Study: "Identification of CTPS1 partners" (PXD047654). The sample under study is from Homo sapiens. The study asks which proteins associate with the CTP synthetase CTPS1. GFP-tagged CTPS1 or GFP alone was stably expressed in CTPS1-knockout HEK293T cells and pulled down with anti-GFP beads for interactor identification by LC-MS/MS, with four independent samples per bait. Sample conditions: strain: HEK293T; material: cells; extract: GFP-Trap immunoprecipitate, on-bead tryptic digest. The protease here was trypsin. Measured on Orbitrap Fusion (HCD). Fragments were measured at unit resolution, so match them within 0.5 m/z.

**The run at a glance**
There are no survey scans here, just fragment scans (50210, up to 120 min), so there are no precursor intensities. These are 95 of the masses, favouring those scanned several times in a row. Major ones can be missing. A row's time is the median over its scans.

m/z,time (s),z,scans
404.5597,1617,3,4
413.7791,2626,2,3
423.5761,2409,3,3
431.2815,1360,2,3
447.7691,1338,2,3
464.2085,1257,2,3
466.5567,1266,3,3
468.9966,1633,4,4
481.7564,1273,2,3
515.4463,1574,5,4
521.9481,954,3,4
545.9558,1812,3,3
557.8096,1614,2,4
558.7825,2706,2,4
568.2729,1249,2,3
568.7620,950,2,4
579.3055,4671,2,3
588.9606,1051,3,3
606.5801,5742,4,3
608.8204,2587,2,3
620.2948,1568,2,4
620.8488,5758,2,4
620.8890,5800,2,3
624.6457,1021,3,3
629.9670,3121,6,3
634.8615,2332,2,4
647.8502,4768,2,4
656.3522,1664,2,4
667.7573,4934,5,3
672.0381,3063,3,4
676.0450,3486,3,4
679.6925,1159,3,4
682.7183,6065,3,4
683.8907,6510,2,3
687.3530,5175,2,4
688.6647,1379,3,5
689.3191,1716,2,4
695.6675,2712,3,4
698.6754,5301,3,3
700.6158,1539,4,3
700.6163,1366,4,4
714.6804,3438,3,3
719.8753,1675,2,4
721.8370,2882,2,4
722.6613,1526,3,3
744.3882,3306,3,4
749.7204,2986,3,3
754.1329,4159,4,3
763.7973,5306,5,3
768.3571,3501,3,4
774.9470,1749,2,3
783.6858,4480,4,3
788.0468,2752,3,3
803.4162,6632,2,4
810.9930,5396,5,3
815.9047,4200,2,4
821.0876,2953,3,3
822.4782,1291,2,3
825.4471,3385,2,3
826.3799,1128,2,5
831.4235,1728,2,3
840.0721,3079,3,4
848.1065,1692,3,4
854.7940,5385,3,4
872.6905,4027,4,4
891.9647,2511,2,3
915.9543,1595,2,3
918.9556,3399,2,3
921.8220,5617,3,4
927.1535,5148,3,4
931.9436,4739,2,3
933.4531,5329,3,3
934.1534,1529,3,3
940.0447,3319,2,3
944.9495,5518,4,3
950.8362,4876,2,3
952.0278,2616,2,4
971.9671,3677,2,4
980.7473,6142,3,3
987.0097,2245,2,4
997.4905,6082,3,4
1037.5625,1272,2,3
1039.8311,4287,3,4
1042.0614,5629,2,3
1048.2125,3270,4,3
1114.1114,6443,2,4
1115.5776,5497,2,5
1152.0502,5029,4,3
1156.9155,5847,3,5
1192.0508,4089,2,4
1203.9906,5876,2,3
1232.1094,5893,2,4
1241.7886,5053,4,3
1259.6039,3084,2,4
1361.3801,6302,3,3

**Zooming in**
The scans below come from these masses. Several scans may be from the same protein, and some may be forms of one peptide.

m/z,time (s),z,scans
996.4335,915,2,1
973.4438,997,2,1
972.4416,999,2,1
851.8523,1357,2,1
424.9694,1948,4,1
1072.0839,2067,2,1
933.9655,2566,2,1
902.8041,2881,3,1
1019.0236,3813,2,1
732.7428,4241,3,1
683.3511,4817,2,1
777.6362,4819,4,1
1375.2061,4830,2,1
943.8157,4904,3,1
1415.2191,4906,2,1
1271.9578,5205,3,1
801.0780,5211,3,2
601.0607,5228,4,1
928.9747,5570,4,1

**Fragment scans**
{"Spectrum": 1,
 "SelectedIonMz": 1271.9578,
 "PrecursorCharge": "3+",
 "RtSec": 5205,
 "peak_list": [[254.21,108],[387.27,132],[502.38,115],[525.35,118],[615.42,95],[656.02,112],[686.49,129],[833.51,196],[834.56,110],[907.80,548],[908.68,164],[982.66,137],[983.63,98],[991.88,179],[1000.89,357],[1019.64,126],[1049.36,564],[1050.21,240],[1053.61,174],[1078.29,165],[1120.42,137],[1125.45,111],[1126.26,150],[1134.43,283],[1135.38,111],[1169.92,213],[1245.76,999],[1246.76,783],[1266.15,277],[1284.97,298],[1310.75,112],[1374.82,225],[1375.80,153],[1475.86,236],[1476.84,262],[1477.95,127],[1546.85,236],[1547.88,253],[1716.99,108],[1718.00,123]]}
Match: RPEAAKEEAAWASSSAGN(+0.98)PADGLATEPESVFALDVLR
Conf.: very likely, 95%
Source protein: Surfeit locus protein 6 (SURF6, O75683)
Peak assignments:
  254.21 b2+
  387.27 y3+
  502.38 y4+
  525.35 b5+
  615.42 y5+
  656.02 b12++
  686.49 y6+
  833.51 y7+
  834.56 y7+ isotope
  907.80 b18++
  982.66 b9+
  983.63 b9+ isotope
  991.88 b20++ or y19-H2O++
  1000.89 y19++
  1019.64 y9+
  1049.36 b21++ or y20-H2O++
  1053.61 b10+
  1078.29 b22++
  1134.43 b23++
  1169.92 b24++
  1245.76 y11+
  1246.76 y11+ isotope
  1266.15 precursor-H2O+++
  1284.97 b26++
  1310.75 b12+
  1374.82 y12+
  1375.80 y12+ isotope
  1475.86 y13+
  1476.84 y13+ isotope
  1546.85 y14+
  1547.88 y14+ isotope
  1716.99 y16+
  1718.00 y16+ isotope

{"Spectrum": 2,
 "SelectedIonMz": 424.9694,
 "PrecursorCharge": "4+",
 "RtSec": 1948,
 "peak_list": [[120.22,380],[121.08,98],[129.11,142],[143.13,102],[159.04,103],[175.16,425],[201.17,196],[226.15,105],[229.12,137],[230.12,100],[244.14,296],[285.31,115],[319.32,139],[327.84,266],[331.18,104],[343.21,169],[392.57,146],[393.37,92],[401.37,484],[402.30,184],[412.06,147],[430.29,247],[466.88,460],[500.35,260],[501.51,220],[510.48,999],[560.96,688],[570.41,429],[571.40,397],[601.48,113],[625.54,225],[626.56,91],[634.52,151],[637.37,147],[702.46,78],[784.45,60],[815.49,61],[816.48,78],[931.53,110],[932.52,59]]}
Match: KDSVFTSMFHSVRR
Conf.: near certain, 99%
Source protein: Unhealthy ribosome biogenesis protein 2 homolog (URB2, Q14146)
Peak assignments:
  120.22 imm F
  175.16 y1+
  226.15 b2-H2O+
  244.14 b2+
  327.84 y5++
  331.18 y2+ or b3+
  401.37 y6++
  430.29 y3+ or b4+
  466.88 y7++
  500.35 y4-NH3+
  510.48 y8++
  560.96 y9++
  625.54 b11-H2O++ or y10-H2O++
  634.52 y10++ or b11++
  637.37 y5-NH3+
  784.45 y6-NH3+

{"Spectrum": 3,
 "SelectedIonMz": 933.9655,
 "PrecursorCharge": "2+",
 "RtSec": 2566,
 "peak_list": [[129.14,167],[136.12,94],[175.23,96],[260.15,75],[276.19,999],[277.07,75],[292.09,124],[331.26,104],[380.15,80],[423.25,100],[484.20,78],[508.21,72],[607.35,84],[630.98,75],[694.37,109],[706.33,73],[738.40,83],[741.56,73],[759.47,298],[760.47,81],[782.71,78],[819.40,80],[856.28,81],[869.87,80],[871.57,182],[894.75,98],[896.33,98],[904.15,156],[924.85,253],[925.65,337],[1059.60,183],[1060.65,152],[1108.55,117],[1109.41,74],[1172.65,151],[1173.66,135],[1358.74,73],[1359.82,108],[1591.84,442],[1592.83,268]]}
Match: FAMKEMGTPDVRIDTR
Conf.: very likely, 90%
Source protein: Large ribosomal subunit protein eL31 (RPL31, P62899)
Peak assignments:
  175.23 y1+
  276.19 y2+
  607.35 b5+
  630.98 y11++
  738.40 b6+
  741.56 y6-H2O+
  759.47 y6+
  760.47 y6+ isotope
  896.33 b8+
  924.85 precursor-H2O++
  1108.55 b10+
  1109.41 b10+ isotope
  1591.84 b14+
  1592.83 b14+ isotope

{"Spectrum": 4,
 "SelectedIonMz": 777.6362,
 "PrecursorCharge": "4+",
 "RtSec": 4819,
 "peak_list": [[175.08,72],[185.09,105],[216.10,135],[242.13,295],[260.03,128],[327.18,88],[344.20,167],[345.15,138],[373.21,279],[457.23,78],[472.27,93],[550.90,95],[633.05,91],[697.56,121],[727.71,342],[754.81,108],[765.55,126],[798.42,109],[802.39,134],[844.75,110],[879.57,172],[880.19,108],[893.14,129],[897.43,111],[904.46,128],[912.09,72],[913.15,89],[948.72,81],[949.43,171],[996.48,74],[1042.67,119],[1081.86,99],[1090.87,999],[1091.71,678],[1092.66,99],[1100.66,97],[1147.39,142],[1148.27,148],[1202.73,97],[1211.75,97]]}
Match: DSGLVSQQLPWLFEKDHMVVGHWENR
Conf.: very likely, 90%
Source protein: Unhealthy ribosome biogenesis protein 2 homolog (URB2, Q14146)
Peak assignments:
  185.09 b2-H2O+
  242.13 b3-H2O+
  260.03 b3+
  373.21 b4+
  472.27 b5+
  633.05 y10++ or y15+++
  727.71 y17+++ or b13-H2O++
  798.42 y6+
  879.57 y21+++ or y7-H2O+
  897.43 y7+
  949.43 y15++
  996.48 y8+
  1090.87 y17++
  1147.39 y18++

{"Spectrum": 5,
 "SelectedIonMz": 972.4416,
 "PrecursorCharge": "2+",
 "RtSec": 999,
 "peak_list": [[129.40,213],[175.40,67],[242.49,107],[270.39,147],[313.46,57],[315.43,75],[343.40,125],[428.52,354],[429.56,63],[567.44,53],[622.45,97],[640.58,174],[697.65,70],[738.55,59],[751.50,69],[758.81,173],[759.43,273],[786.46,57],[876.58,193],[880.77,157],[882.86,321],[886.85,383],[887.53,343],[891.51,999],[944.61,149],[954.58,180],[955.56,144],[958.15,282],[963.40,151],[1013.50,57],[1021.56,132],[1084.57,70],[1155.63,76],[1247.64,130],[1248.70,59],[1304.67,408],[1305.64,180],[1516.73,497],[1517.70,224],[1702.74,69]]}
Match: IKADPDGPEAQAEACSGER
Conf.: near certain, 99%
Source protein: H/ACA ribonucleoprotein complex subunit 2 (NHP2, Q9NX24)
Peak assignments:
  175.40 y1+
  242.49 b2+
  313.46 b3+
  343.40 y3-H2O+
  428.52 b4+
  429.56 b4+ isotope
  622.45 b6-H2O+ or y6+
  640.58 b6+
  751.50 y7+
  758.81 y15++
  876.58 b18-H2O++
  963.40 precursor-H2O++
  1021.56 y10+
  1247.64 y12+
  1248.70 y12+ isotope
  1304.67 y13+
  1305.64 y13+ isotope
  1516.73 y15+
  1517.70 y15+ isotope
  1702.74 y17+

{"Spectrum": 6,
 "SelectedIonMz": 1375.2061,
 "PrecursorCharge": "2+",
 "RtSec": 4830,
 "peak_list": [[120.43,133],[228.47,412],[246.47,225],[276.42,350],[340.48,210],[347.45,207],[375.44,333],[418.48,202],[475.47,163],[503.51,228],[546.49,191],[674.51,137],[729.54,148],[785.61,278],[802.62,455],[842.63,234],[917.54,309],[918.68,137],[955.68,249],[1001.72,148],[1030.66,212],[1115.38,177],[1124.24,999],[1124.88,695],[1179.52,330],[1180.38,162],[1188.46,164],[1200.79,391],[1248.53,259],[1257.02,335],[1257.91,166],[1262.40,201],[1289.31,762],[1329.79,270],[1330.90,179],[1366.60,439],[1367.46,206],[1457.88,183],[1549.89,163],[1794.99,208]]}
Match: GGIFQPELLSSYKEGLLDQQQGDVK
Conf.: near certain, 99%
Source protein: Unhealthy ribosome biogenesis protein 2 homolog (URB2, Q14146)
Peak assignments:
  120.43 imm F
  228.47 b3+ or y2-H2O+
  246.47 y2+
  347.45 a4+
  375.44 b4+
  418.48 y4+
  475.47 a5+
  503.51 b5+
  546.49 y5+
  674.51 y6+
  729.54 b7+
  785.61 y7-NH3+
  802.62 y7+
  842.63 b8+
  917.54 y8+
  918.68 y8+ isotope
  955.68 b9+
  1030.66 y9+
  1115.38 y20-H2O++
  1124.24 y20++
  1179.52 y21-H2O++
  1188.46 y21++
  1200.79 y11+
  1329.79 y12+
  1330.90 y12+ isotope
  1366.60 precursor-H2O++
  1457.88 y13+
  1549.89 b14+
  1794.99 y16+

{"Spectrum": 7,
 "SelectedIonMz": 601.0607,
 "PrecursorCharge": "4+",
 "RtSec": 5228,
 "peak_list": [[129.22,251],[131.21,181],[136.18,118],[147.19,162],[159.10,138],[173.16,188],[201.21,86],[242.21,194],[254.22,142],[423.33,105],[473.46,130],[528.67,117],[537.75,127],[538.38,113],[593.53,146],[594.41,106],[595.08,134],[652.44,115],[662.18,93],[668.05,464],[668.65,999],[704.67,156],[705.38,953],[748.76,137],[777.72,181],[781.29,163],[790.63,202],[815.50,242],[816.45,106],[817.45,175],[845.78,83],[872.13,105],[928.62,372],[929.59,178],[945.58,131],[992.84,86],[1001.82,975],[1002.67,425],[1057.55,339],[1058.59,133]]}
Match: ASLQPGMRDIFKELYNDYLK
Conf.: near certain, 99%
Source protein: Unhealthy ribosome biogenesis protein 2 homolog (URB2, Q14146)
Peak assignments:
  129.22 y1-H2O+
  136.18 imm Y
  147.19 y1+
  159.10 b2+
  242.21 y2-H2O+
  254.22 b3-H2O+
  423.33 y3+
  538.38 y4+
  593.53 y9++
  652.44 y5+
  668.05 y16+++
  748.76 y18+++
  777.72 y19+++
  781.29 y12++
  815.50 y6+
  816.45 y6+ isotope
  928.62 y7+
  929.59 y7+ isotope
  1001.82 y16++
  1057.55 y8+
  1058.59 y8+ isotope

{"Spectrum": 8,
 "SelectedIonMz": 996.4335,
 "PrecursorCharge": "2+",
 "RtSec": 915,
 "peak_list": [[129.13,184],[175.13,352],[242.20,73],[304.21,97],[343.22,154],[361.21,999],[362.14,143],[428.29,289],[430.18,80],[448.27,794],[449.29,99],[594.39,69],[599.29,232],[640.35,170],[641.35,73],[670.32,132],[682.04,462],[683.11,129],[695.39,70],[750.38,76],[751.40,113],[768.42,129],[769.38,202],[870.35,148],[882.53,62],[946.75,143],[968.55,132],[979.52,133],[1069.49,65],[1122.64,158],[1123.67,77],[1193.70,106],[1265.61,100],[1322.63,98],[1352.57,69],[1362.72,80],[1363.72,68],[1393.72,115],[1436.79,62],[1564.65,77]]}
Relative to scan 5, the neutral mass is about 47.98 Da heavier. Shared peaks include scan 5's b2+, b4+, b6+ and y1+. Moved by the same mass: scan 5's y10+ to 1069.49, y13+ to 1352.57, y15+ to 1564.65.
Match: IKADPDGPEAQAEAC(+47.98)SGER
Conf.: very likely, 90%
Source protein: H/ACA ribonucleoprotein complex subunit 2 (NHP2, Q9NX24)
Peak assignments:
  175.13 y1+
  242.20 b2+
  304.21 y2+
  343.22 y3-H2O+
  361.21 y3+
  362.14 y3+ isotope
  428.29 b4+
  430.18 y4-H2O+
  448.27 y4+
  449.29 y4+ isotope
  599.29 y5+
  640.35 b6+
  641.35 b6+ isotope
  670.32 y6+
  870.35 y8+
  1069.49 y10+
  1122.64 b11+
  1123.67 b11+ isotope
  1193.70 b12+
  1322.63 b13+
  1352.57 y13+
  1393.72 b14+
  1564.65 y15+

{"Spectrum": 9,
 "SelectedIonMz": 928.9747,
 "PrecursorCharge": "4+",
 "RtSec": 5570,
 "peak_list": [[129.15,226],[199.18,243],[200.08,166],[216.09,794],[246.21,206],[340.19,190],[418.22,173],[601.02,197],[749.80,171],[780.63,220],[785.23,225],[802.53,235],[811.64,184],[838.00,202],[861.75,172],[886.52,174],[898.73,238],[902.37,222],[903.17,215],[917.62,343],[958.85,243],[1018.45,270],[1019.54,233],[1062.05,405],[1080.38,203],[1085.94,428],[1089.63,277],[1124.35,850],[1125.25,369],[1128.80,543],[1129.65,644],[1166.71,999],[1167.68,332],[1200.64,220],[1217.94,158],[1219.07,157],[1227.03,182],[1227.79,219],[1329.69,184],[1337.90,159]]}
Match: SQIEAMFRGGIFQPELLSSYKEGLLDQQQGDVK with an M+1 precursor
Conf.: very likely, 90%
Source protein: Unhealthy ribosome biogenesis protein 2 homolog (URB2, Q14146)
Peak assignments:
  129.15 y1-H2O+
  199.18 b2-NH3+
  216.09 b2+
  246.21 y2+
  418.22 y4+
  601.02 y11++
  749.80 y20+++
  802.53 y7+
  917.62 y8+ or y25+++
  1018.45 y27+++
  1062.05 y28+++
  1085.94 y29+++
  1124.35 y20++
  1166.71 y31+++
  1200.64 y11+
  1329.69 y12+
  1337.90 y24-H2O++

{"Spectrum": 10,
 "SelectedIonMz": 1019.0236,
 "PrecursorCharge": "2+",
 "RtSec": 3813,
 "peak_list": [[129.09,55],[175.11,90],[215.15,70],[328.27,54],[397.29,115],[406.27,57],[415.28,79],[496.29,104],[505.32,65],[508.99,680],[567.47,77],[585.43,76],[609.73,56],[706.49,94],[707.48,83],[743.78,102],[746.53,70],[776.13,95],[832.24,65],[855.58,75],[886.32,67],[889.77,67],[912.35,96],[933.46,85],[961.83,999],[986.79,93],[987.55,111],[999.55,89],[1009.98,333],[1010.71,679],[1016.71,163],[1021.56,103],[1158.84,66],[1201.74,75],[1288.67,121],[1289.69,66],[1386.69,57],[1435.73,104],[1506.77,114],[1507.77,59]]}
Match: DVLSVAFSSDNRQIVSGSR
Conf.: near certain, 99%
Source protein: Small ribosomal subunit protein RACK1 (RACK1, P63244)
Peak assignments:
  175.11 y1+
  215.15 b2+
  328.27 b3+
  397.29 b4-H2O+
  406.27 y4+
  415.28 b4+
  496.29 b5-H2O+
  505.32 y5+
  508.99 y9++
  567.47 b6-H2O+
  585.43 b6+
  609.73 y11++
  746.53 y7+
  855.58 y16++
  912.35 y17++
  961.83 y18++
  999.55 y9-NH3+
  1009.98 precursor-H2O++
  1016.71 y9+
  1021.56 b10+
  1201.74 y11-NH3+
  1288.67 y12-NH3+
  1289.69 y12-NH3+ isotope
  1435.73 y13-NH3+
  1506.77 y14-NH3+
  1507.77 y14-NH3+ isotope

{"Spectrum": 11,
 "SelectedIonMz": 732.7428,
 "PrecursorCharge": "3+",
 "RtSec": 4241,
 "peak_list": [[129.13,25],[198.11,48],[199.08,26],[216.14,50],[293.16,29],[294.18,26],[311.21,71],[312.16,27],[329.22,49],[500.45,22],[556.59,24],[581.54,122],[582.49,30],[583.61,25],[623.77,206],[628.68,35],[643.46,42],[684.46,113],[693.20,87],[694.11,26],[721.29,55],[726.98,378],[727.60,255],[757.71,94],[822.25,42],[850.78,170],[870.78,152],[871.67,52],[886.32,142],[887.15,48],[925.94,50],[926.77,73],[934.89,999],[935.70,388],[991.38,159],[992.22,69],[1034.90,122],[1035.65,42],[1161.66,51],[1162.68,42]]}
Match: QSLPAWEERETILNLLRK
Conf.: near certain, 99%
Source protein: Putative ATP-dependent RNA helicase DHX57 (DHX57, Q6P158)
Peak assignments:
  129.13 y1-H2O+
  198.11 b2-H2O+
  216.14 b2+
  311.21 b3-H2O+
  329.22 b3+
  623.77 y15+++
  628.68 y10++
  643.46 y5+
  693.20 y11++
  726.98 precursor-H2O+++
  757.71 y12++
  850.78 y13++
  886.32 y14++
  934.89 y15++
  991.38 y16++
  1034.90 y17++

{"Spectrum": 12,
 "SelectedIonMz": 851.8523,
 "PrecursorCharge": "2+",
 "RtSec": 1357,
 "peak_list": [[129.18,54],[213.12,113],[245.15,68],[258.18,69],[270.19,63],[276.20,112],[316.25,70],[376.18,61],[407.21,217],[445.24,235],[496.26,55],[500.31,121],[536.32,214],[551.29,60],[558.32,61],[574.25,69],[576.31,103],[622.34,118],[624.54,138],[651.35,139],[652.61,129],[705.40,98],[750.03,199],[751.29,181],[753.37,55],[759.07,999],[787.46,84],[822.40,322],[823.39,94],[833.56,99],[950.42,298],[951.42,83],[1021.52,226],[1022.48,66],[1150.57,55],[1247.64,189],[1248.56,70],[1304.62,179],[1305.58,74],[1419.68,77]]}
Relative to scan 5, this peptide measures about 241.18 Da lighter. Shared peaks include that scan's y7+, y10+, y12+, y13+ and y15++.
Match: ADPDGPEAQAEACSGER
Conf.: near certain, 99%
Source protein: H/ACA ribonucleoprotein complex subunit 2 (NHP2, Q9NX24)
Peak assignments:
  551.29 y5+
  622.34 y6+
  624.54 y12++
  750.03 y15-H2O++
  751.29 y7+
  753.37 b8+
  759.07 y15++
  822.40 y8+
  823.39 y8+ isotope
  950.42 y9+
  951.42 y9+ isotope
  1021.52 y10+
  1022.48 y10+ isotope
  1150.57 y11+
  1247.64 y12+
  1248.56 y12+ isotope
  1304.62 y13+
  1305.58 y13+ isotope
  1419.68 y14+

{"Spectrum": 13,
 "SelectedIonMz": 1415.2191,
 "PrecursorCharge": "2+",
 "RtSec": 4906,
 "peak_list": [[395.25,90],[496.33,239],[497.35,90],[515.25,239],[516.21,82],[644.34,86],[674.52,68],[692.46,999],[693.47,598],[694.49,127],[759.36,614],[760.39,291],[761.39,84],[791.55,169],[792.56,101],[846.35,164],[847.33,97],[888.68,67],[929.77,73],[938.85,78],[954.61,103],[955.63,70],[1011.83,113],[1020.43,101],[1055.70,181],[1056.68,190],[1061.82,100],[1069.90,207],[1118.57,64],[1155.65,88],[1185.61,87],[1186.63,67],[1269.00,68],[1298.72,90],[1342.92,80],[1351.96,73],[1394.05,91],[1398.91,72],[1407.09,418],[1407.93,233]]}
Match: RNEDEDSPNKLYTLVTYVPVTTFK
Conf.: near certain, 99%
Source protein: Large ribosomal subunit protein eL31 (RPL31, P62899)
Peak assignments:
  395.25 y3+
  496.33 y4+
  515.25 b4+
  516.21 b4+ isotope
  644.34 b5+
  674.52 y6-H2O+
  692.46 y6+
  759.36 b6+
  760.39 b6+ isotope
  791.55 y7+
  792.56 y7+ isotope
  846.35 b7+
  847.33 b7+ isotope
  954.61 y8+
  955.63 y8+ isotope
  1055.70 y9+
  1185.61 b10+
  1186.63 b10+ isotope
  1298.72 b11+
  1351.96 y12-NH3+
  1407.09 precursor-NH3++

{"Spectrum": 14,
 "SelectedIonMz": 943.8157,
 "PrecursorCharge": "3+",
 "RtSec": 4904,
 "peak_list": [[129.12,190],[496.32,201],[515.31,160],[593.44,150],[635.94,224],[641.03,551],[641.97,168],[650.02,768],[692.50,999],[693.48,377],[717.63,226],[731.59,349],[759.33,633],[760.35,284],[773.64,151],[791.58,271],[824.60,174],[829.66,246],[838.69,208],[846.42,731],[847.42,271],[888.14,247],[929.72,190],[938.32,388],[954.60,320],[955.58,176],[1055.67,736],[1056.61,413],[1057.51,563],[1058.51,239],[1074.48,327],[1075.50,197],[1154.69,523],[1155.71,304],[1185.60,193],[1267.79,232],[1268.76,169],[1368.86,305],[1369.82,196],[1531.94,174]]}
The same neutral mass as scan 13, in a different charge state and at about the same time. Recurring here: that scan's b6+, b7+, b10+, y4+, y6+, y7+, y8+ and y9+.
Match: RNEDEDSPNKLYTLVTYVPVTTFK
Conf.: near certain, 99%
Source protein: Large ribosomal subunit protein eL31 (RPL31, P62899)
Peak assignments:
  129.12 a1+ or y1-H2O+
  496.32 y4+
  515.31 b4+
  593.44 b10++
  650.02 b11++
  692.50 y6+
  693.48 y6+ isotope
  731.59 b12++
  759.33 b6+
  760.35 b6+ isotope
  791.58 y7+
  829.66 b14-H2O++
  838.69 b14++
  846.42 b7+
  847.42 b7+ isotope
  888.14 b15++
  929.72 b16-H2O++
  954.60 y8+
  955.58 y8+ isotope
  1055.67 y9+
  1056.61 y9+ isotope
  1057.51 b9+
  1058.51 b9+ isotope
  1154.69 y10+
  1155.71 y10+ isotope
  1185.60 b10+
  1267.79 y11+
  1368.86 y12+
  1369.82 y12+ isotope
  1531.94 y13+

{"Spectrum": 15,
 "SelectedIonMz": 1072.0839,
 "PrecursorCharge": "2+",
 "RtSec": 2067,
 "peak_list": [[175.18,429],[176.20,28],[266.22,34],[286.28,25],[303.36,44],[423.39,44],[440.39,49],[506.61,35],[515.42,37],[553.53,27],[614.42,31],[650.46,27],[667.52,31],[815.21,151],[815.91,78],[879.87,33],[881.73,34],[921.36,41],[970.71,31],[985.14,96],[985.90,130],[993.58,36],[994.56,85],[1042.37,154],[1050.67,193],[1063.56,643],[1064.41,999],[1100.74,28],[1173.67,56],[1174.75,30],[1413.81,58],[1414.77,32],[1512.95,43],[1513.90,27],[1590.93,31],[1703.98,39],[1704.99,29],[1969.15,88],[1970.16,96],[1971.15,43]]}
Match: SAINEVVTREYTINIHKR
Conf.: near certain, 99%
Source protein: Large ribosomal subunit protein eL31 (RPL31, P62899)
Peak assignments:
  175.18 y1+
  286.28 y2-NH3+
  303.36 y2+
  423.39 y3-NH3+
  440.39 y3+
  515.42 b5+
  553.53 y4+
  614.42 b6+
  650.46 y5-NH3+
  667.52 y5+
  815.21 y13++
  879.87 y14++
  881.73 y7+
  970.71 b9+
  985.14 b17++
  1063.56 precursor-H2O++
  1173.67 y9+
  1174.75 y9+ isotope
  1413.81 y11-NH3+
  1414.77 y11-NH3+ isotope
  1512.95 y12-NH3+
  1513.90 y12-NH3+ isotope
  1590.93 b14+
  1703.98 b15+
  1704.99 b15+ isotope
  1969.15 b17+
  1970.16 b17+ isotope

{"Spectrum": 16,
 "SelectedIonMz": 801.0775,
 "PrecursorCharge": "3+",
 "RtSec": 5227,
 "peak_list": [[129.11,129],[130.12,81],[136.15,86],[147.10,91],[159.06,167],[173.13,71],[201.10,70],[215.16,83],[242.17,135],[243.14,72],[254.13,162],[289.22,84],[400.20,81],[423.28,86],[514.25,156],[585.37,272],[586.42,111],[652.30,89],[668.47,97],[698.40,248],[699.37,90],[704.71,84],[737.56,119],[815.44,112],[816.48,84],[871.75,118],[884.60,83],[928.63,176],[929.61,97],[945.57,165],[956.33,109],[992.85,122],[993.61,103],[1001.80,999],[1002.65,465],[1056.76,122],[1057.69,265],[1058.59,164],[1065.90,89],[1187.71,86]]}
Same neutral mass as scan 7, in a different charge state and at about the same time. Shared peaks include scan 7's b2+, y1+, y3+, y5+, y6+, y7+, y8+ and y16++.
Match: ASLQPGMRDIFKELYNDYLK
Conf.: near certain, 99%
Source protein: Unhealthy ribosome biogenesis protein 2 homolog (URB2, Q14146)
Peak assignments:
  129.11 y1-H2O+
  136.15 imm Y
  147.10 y1+
  159.06 b2+
  201.10 b4++
  242.17 y2-H2O+
  254.13 b3-H2O+
  400.20 b4+
  423.28 y3+
  652.30 y5+
  668.47 b7-NH3+ or y16+++
  737.56 b13++
  815.44 y6+
  928.63 y7+
  929.61 y7+ isotope
  956.33 b9+
  1001.80 y16++
  1056.76 y17-H2O++
  1057.69 y8+
  1058.59 y8+ isotope
  1065.90 y17++

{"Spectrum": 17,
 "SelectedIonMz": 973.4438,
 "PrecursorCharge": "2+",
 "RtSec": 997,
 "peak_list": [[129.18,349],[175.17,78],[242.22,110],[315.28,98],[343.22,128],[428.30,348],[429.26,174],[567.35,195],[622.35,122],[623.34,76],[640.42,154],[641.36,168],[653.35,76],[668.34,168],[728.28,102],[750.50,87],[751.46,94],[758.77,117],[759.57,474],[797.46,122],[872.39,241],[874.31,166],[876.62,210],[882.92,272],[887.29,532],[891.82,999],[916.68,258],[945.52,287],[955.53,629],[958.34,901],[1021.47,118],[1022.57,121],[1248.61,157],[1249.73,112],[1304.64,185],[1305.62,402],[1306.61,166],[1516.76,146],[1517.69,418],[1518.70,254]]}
Match: IKADPDGPEAQAEACSGER with an M+2 precursor
Conf.: very likely, 85%
Source protein: H/ACA ribonucleoprotein complex subunit 2 (NHP2, Q9NX24)
Peak assignments:
  175.17 y1+
  242.22 b2+
  343.22 y3-H2O+
  428.30 b4+
  622.35 y6+ or b6-H2O+
  640.42 b6+
  751.46 y7+
  758.77 y15++
  1021.47 y10+
  1304.64 y13+
  1305.62 b13-NH3+
  1306.61 b13-NH3+ isotope
  1516.76 y15+

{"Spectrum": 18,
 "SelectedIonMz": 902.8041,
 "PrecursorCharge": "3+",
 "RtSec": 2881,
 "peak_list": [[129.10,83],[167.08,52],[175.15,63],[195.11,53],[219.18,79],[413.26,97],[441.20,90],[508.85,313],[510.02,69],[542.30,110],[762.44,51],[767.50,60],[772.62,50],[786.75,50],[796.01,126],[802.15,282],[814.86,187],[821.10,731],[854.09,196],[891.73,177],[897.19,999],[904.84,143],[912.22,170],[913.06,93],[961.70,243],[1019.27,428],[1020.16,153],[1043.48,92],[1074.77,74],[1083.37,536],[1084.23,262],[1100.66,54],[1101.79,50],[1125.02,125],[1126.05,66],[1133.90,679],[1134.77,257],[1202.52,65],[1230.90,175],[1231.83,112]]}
Relative to scan 10, this peptide measures about 669.36 Da heavier. Shared peaks include scan 10's y1+, y17++ and y18++.
Match: FVGHTKDVLSVAFSSDNRQIVSGSR
Conf.: near certain, 99%
Source protein: Small ribosomal subunit protein RACK1 (RACK1, P63244)
Peak assignments:
  175.15 y1+
  219.18 a2+
  413.26 a4+ or b12-H2O+++
  441.20 b4+
  508.85 y14+++ or y9++
  542.30 b5+
  762.44 y14++
  767.50 b7-H2O+
  802.15 y22+++
  814.86 y23-H2O+++
  821.10 y23+++
  854.09 y24+++
  897.19 precursor-H2O+++
  912.22 y17++
  961.70 y18++
  1019.27 y19++
  1083.37 y20++
  1125.02 y21-NH3++ or y21-H2O++
  1133.90 y21++
  1202.52 y22++
  1230.90 y23++

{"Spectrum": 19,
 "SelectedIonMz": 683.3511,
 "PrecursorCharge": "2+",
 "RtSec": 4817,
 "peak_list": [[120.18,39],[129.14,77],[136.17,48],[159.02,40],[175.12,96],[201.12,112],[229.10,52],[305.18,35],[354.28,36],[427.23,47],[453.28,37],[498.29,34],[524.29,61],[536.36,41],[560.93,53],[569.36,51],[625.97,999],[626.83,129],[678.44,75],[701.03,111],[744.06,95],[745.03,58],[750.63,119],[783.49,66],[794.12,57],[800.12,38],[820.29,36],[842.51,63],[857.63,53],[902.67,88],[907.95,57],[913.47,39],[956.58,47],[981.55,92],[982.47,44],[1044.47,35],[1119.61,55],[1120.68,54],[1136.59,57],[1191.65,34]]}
Match: DIRSQIEAMFR
Conf.: near certain, 99%
Source protein: Unhealthy ribosome biogenesis protein 2 homolog (URB2, Q14146)
Peak assignments:
  120.18 imm F
  175.12 y1+
  201.12 a2+
  229.10 b2+
  305.18 y2-NH3+
  453.28 y3+
  524.29 y4+
  569.36 y9++
  625.97 y10++
  842.51 b7+
  913.47 b8+
  981.55 y8+
  982.47 y8+ isotope
  1044.47 b9+
  1119.61 y9-H2O+
  1191.65 b10+

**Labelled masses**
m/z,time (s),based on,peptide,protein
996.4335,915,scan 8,IKADPDGPEAQAEAC(+47.98)SGER,NHP2
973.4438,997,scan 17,IKADPDGPEAQAEACSGER with an M+2 precursor,NHP2
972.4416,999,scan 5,IKADPDGPEAQAEACSGER,NHP2
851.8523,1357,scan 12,ADPDGPEAQAEACSGER,NHP2
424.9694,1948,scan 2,KDSVFTSMFHSVRR,URB2
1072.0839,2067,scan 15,SAINEVVTREYTINIHKR,RPL31
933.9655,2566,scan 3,FAMKEMGTPDVRIDTR,RPL31
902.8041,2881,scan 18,FVGHTKDVLSVAFSSDNRQIVSGSR,RACK1
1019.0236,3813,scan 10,DVLSVAFSSDNRQIVSGSR,RACK1
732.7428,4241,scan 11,QSLPAWEERETILNLLRK,DHX57
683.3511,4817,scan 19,DIRSQIEAMFR,URB2
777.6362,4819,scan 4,DSGLVSQQLPWLFEKDHMVVGHWENR,URB2
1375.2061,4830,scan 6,GGIFQPELLSSYKEGLLDQQQGDVK,URB2
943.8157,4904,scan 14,RNEDEDSPNKLYTLVTYVPVTTFK,RPL31
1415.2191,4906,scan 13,RNEDEDSPNKLYTLVTYVPVTTFK,RPL31
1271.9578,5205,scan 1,RPEAAKEEAAWASSSAGN(+0.98)PADGLATEPESVFALDVLR,SURF6
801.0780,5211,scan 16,ASLQPGMRDIFKELYNDYLK,URB2
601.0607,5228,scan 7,ASLQPGMRDIFKELYNDYLK,URB2
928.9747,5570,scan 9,SQIEAMFRGGIFQPELLSSYKEGLLDQQQGDVK with an M+1 precursor,URB2

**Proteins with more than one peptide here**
- Scans 2, 4, 6, 7, 9, 16 and 19: 6 peptides of Unhealthy ribosome biogenesis protein 2 homolog (URB2, Q14146). These scans cover residues 232-267, 830-855, 1195-1208 and 1491-1510 of its 1524 residues.
- Scans 3, 13, 14 and 15: 3 peptides of Large ribosomal subunit protein eL31 (RPL31, P62899). These scans cover residues 15-32, 52-67 and 92-115 of its 125 residues.
- Scans 5, 8, 12 and 17: 2 peptides of H/ACA ribonucleoprotein complex subunit 2 (NHP2, Q9NX24). These scans cover residues 4-22 of its 153 residues.
- Scans 10 and 18: 2 peptides of Small ribosomal subunit protein RACK1 (RACK1, P63244). These scans cover residues 101-125 of its 317 residues.